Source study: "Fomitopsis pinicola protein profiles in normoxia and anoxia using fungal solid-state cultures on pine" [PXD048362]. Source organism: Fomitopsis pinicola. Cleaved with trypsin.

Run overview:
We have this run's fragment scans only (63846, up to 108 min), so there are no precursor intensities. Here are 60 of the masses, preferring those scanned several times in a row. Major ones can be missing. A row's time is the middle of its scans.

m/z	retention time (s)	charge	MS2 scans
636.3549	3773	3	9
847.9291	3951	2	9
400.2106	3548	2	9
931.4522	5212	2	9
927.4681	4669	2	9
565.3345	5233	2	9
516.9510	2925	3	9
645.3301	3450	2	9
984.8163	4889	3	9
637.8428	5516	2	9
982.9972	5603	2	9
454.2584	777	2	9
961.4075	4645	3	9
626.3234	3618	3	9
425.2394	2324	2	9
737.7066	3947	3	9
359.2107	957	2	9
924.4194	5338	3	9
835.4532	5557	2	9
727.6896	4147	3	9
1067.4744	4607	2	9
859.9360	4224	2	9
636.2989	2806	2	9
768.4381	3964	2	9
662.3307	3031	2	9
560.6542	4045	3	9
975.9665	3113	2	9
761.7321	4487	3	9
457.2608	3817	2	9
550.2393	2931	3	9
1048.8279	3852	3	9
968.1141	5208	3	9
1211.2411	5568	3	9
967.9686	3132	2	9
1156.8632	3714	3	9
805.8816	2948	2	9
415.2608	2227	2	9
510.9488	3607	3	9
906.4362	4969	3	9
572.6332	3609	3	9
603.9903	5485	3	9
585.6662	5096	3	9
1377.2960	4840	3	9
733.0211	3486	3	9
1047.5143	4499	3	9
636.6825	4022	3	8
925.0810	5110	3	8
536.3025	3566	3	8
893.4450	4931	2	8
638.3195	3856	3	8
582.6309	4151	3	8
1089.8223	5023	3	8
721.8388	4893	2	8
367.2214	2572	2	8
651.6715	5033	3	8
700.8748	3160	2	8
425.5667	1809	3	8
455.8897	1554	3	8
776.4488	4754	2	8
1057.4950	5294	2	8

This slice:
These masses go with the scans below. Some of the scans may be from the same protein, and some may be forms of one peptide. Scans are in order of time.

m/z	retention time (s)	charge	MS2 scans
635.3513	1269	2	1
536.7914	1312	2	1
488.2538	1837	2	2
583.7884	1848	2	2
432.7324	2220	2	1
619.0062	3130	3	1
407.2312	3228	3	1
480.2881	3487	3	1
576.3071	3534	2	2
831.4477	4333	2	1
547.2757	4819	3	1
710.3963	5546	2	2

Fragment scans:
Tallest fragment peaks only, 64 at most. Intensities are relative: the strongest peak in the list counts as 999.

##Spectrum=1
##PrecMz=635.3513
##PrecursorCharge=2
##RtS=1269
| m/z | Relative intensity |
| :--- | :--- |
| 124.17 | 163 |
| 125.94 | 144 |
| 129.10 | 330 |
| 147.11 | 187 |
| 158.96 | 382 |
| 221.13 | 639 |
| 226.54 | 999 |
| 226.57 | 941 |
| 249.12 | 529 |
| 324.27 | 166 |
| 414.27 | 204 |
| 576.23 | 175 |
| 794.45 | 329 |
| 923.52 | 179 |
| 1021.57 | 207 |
Peptide candidates:
- TFVQGSHVAPVK | probable, 90%
Fragment assignments:
- y1-H2O, 129.10
- y1, 147.11
- a2, 221.13
- b2, 249.12
- y4, 414.27
- y8, 794.45
- y10, 1021.57

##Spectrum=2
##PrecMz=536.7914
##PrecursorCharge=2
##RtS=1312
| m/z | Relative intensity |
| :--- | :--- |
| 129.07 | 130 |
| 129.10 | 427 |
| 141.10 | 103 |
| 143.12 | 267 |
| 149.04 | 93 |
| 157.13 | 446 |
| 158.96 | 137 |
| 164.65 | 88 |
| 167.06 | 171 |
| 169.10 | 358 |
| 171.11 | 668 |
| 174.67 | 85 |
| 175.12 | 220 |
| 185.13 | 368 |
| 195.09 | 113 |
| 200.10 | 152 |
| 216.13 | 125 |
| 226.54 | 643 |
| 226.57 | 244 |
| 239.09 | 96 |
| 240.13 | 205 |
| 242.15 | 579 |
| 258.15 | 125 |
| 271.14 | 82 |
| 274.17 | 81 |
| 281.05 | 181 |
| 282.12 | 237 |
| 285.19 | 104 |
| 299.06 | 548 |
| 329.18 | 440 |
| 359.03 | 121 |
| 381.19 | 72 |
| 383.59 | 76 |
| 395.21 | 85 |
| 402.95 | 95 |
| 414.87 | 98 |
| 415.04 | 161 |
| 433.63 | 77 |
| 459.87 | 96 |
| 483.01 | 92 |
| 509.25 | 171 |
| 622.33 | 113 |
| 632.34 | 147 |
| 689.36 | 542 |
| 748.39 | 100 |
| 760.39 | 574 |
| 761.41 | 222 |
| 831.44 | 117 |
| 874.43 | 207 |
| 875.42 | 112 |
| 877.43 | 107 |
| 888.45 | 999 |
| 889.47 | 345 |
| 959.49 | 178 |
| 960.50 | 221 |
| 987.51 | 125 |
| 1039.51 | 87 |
Peptide candidates:
- LAGAAGTNLER | confident, 99%
Fragment assignments:
- a2, 157.13
- y1, 175.12
- b2, 185.13
- int(AGA), 200.10
- b3, 242.15
- int(AGAA), 271.14
- int(TNL), 329.18
- y5, 632.34
- y6, 689.36
- y7, 760.39
- y8, 831.44
- y9, 888.45
- y10, 959.49

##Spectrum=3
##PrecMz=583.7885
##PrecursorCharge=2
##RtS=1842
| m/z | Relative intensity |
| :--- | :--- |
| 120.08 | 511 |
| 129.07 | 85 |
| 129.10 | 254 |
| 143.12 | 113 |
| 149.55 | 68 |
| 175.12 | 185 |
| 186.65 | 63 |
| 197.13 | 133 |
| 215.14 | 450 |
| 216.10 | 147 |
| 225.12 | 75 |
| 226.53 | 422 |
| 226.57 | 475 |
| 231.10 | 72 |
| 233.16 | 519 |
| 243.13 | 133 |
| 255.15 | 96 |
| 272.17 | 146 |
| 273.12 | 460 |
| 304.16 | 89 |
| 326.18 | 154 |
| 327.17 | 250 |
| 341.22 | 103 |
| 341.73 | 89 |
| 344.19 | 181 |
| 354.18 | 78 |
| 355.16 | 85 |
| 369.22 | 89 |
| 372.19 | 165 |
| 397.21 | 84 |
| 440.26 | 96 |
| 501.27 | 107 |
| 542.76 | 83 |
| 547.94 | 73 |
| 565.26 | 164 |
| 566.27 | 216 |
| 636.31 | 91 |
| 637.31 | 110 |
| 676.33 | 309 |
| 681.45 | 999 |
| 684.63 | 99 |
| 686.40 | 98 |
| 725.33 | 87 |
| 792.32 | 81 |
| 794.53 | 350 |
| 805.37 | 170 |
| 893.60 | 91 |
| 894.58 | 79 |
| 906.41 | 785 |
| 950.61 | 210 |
Peptide candidates:
- FITEGSVEER | confident, 99%
Fragment assignments:
- imm(F), 120.08
- y1, 175.12
- a2, 233.16
- y2, 304.16
- b3-H2O, 344.19
- y6, 676.33
- y7, 805.37
- y8, 906.41

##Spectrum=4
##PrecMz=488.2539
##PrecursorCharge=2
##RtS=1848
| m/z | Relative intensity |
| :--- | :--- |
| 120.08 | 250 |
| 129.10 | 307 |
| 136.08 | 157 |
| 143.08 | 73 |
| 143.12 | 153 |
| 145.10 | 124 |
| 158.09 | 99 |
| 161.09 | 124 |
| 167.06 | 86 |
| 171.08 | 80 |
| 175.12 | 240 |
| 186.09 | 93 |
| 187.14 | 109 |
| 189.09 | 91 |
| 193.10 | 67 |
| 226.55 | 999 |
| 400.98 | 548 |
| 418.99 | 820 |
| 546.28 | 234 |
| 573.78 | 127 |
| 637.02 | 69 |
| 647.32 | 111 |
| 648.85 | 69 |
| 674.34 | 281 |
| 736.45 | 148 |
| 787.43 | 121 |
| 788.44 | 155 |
Peptide candidates:
- STLQNWAR | confident, 99%
Fragment assignments:
- y1-NH3, 158.09
- a2, 161.09
- b2-H2O, 171.08
- y1, 175.12
- b2, 189.09
- y4, 546.28
- y5, 674.34
- y6, 787.43

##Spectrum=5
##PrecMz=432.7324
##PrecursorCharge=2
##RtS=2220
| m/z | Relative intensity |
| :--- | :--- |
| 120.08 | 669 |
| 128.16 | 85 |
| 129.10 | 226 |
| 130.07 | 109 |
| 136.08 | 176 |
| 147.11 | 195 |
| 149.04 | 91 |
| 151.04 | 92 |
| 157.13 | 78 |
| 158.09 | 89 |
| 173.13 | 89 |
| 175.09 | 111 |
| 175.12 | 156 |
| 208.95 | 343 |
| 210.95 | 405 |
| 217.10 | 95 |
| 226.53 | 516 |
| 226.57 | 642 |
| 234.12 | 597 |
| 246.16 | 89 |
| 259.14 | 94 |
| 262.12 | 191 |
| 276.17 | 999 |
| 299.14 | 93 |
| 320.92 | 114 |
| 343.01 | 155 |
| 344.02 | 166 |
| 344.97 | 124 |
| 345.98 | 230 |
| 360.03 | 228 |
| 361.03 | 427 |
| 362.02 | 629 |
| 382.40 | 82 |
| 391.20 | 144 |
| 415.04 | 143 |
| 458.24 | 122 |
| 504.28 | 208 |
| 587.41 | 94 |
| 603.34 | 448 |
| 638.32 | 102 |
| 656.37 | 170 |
Peptide candidates:
- NFVIDTR | confident, 99%
Fragment assignments:
- imm(F), 120.08
- y1-NH3, 158.09
- y1, 175.12
- a2, 234.12
- y2-NH3, 259.14
- b2, 262.12
- y2, 276.17
- y3, 391.20
- y4, 504.28
- y5, 603.34

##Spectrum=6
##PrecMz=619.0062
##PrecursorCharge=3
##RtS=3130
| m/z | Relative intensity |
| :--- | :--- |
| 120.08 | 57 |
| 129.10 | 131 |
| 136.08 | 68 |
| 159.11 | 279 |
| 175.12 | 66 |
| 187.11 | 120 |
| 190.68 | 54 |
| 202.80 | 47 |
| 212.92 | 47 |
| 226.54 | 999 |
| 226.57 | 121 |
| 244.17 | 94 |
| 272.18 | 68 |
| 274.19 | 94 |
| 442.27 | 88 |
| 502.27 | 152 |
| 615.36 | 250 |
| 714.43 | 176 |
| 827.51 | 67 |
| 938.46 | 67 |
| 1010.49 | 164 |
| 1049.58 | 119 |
Peptide candidates:
- SSVHTTSLAGSLVLNNVR | probable, 90%
Fragment assignments:
- y1, 175.12
- y2, 274.19
- y4, 502.27
- y5, 615.36
- y6, 714.43
- y7, 827.51
- b11-H2O, 1010.49

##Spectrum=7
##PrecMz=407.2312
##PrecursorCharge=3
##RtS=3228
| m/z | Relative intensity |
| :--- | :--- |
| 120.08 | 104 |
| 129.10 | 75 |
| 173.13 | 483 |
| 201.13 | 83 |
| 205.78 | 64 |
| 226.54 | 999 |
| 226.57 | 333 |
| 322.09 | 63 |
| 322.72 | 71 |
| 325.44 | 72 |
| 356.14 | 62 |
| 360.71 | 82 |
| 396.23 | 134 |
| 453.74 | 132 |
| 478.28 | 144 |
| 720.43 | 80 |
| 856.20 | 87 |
Peptide candidates:
- SLLDAGGKVFGR | probable, 90%
Fragment assignments:
- imm(F), 120.08
- a2, 173.13
- b2, 201.13
- y7(2+), 360.71
- y8(2+), 396.23
- y9(2+), 453.74
- y4, 478.28
- y7, 720.43

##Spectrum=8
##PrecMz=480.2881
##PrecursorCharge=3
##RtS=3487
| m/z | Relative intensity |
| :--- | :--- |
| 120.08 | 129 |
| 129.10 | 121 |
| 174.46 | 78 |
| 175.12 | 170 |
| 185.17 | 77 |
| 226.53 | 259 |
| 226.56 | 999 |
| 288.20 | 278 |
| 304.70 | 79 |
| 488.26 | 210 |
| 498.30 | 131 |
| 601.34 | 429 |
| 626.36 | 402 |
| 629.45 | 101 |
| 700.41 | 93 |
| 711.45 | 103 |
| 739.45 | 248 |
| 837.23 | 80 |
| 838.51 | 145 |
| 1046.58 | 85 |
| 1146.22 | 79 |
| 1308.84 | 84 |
Peptide candidates:
- LRLDQLVIQQGR | confident, 99%
Fragment assignments:
- y1, 175.12
- y4, 488.26
- b4, 498.30
- y5, 601.34
- b5, 626.36
- y6, 700.41
- a6, 711.45
- b6, 739.45
- b7, 838.51

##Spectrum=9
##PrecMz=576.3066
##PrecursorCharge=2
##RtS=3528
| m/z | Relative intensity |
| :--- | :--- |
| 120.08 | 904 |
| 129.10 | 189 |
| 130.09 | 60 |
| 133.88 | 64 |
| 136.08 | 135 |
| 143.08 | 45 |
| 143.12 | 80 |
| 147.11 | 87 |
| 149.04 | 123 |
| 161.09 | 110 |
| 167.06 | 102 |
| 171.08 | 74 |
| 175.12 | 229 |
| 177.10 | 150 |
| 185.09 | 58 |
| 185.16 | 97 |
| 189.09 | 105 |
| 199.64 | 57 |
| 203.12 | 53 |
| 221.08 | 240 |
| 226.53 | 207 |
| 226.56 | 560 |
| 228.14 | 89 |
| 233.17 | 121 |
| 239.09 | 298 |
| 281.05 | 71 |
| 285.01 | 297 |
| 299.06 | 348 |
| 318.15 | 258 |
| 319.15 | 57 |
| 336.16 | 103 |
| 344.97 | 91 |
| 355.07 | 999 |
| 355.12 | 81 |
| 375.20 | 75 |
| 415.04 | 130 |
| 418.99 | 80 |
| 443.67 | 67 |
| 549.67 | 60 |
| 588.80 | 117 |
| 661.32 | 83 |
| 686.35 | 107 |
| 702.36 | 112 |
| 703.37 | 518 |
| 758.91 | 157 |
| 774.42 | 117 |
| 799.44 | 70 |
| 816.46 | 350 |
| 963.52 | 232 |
Peptide candidates:
- STFLQSIAER | confident, 99%
Fragment assignments:
- imm(F), 120.08
- a2, 161.09
- b2-H2O, 171.08
- y1, 175.12
- b2, 189.09
- b3-H2O, 318.15
- b3, 336.16
- y3, 375.20
- y6-NH3, 686.35
- y6, 703.37
- y7-NH3, 799.44
- y7, 816.46
- y8, 963.52

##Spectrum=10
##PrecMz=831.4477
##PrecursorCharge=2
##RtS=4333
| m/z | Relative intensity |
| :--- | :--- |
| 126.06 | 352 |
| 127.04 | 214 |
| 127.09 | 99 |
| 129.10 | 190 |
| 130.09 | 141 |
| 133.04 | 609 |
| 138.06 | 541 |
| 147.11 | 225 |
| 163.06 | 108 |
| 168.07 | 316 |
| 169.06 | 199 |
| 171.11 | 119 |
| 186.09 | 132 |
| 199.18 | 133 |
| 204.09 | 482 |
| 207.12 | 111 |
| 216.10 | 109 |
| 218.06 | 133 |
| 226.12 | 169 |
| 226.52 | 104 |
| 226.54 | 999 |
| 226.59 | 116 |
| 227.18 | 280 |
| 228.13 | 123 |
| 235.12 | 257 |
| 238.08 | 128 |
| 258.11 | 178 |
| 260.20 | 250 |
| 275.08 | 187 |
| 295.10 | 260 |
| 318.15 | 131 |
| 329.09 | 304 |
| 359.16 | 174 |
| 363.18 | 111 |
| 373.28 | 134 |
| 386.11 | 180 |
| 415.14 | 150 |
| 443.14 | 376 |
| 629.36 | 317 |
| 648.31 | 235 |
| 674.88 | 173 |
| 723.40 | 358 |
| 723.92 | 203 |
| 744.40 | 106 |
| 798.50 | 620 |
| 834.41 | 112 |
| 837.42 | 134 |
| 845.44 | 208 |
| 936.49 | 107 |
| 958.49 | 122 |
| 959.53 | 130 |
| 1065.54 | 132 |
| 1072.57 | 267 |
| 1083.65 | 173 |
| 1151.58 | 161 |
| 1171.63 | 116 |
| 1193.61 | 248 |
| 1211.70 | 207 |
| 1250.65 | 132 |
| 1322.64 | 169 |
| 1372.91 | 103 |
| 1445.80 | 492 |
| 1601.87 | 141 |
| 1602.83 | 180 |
Peptide candidates:
- LLIEGAEVSLNYGQR | probable, 90%
Fragment assignments:
- a2, 199.18
- b2, 227.18
- y7, 837.42
- y8, 936.49
- y9, 1065.54
- y11, 1193.61
- y12, 1322.64

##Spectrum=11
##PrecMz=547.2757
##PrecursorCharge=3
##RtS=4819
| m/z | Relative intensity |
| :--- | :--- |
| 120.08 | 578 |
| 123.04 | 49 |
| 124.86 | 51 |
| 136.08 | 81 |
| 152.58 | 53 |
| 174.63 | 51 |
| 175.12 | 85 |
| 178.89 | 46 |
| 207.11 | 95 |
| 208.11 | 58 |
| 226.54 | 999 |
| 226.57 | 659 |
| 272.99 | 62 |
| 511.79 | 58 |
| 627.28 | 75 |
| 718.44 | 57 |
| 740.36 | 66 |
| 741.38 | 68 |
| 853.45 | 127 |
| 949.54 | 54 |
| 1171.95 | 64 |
Peptide candidates:
- FSFEYIIIDEAHR | probable, 90%
Fragment assignments:
- imm(F), 120.08
- imm(Y), 136.08
- y1, 175.12
- a2, 207.11
- y5, 627.28
- y6, 740.36
- y7, 853.45

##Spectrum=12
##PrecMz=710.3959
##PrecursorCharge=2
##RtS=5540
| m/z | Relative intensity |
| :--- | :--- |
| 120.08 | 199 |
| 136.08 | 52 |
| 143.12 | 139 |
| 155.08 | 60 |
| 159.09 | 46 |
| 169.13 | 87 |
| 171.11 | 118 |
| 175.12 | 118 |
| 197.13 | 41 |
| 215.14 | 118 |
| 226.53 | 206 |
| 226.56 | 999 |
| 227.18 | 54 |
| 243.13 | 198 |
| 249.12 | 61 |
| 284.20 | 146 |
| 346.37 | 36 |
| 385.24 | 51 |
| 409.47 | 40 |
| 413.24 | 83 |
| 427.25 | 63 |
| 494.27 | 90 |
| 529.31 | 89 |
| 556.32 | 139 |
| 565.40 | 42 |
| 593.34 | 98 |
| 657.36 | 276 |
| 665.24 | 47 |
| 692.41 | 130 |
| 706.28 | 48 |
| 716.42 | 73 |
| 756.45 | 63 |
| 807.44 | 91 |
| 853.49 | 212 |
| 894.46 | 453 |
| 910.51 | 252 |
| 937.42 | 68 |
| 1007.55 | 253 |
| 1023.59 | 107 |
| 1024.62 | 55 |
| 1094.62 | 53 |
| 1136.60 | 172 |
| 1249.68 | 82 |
Peptide candidates:
- GILEISDVVFATR | confident, 99%
Fragment assignments:
- imm(F), 120.08
- a2, 143.12
- b2, 171.11
- y1, 175.12
- b3, 284.20
- a4, 385.24
- b4, 413.24
- y4, 494.27
- y5, 593.34
- y6, 692.41
- y7, 807.44
- y8, 894.46
- y9, 1007.55
- y10, 1136.60
- y11, 1249.68

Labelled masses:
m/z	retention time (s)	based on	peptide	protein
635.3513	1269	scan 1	TFVQGSHVAPVK	Rhamnogalacturonase A/B/Epimerase-like pectate lyase domain-containing protein (S8FKY1)
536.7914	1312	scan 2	LAGAAGTNLER	Rhamnogalacturonase A/B/Epimerase-like pectate lyase domain-containing protein (S8FKY1)
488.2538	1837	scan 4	STLQNWAR	DNA helicase (S8FCY6)
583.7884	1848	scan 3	FITEGSVEER	DNA helicase (S8FCY6)
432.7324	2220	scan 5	NFVIDTR	Rhamnogalacturonase A/B/Epimerase-like pectate lyase domain-containing protein (S8FKY1)
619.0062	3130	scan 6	SSVHTTSLAGSLVLNNVR	Rhamnogalacturonase A/B/Epimerase-like pectate lyase domain-containing protein (S8FKY1)
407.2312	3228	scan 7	SLLDAGGKVFGR	Rhamnogalacturonase A/B/Epimerase-like pectate lyase domain-containing protein (S8FKY1)
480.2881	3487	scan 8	LRLDQLVIQQGR	DNA helicase (S8FCY6)
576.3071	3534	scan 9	STFLQSIAER	ABC transporter domain-containing protein (S8FRF9)
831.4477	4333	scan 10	LLIEGAEVSLNYGQR	ABC transporter domain-containing protein (S8FRF9)
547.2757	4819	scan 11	FSFEYIIIDEAHR	DNA helicase (S8FCY6)
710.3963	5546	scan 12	GILEISDVVFATR	Rhamnogalacturonase A/B/Epimerase-like pectate lyase domain-containing protein (S8FKY1)

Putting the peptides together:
- Scans 1, 2, 5, 6, 7 and 12: 6 peptides of Rhamnogalacturonase A/B/Epimerase-like pectate lyase domain-containing protein (FOMPIDRAFT_141879, S8FKY1, Fomitopsis schrenkii). These scans cover residues 154-160, 297-314, 355-366, 369-380, 481-493 and 523-533 of its 749 residues.
- Scans 3, 4, 8 and 11: 4 peptides of DNA helicase (FOMPIDRAFT_161571, S8FCY6, Fomitopsis schrenkii). These scans cover residues 160-167, 221-233, 536-545 and 554-565 of its 1001 residues.
- Scans 9 and 10: 2 peptides of ABC transporter domain-containing protein (FOMPIDRAFT_1049354, S8FRF9, Fomitopsis schrenkii). These scans cover residues 100-114 and 126-135 of its 638 residues.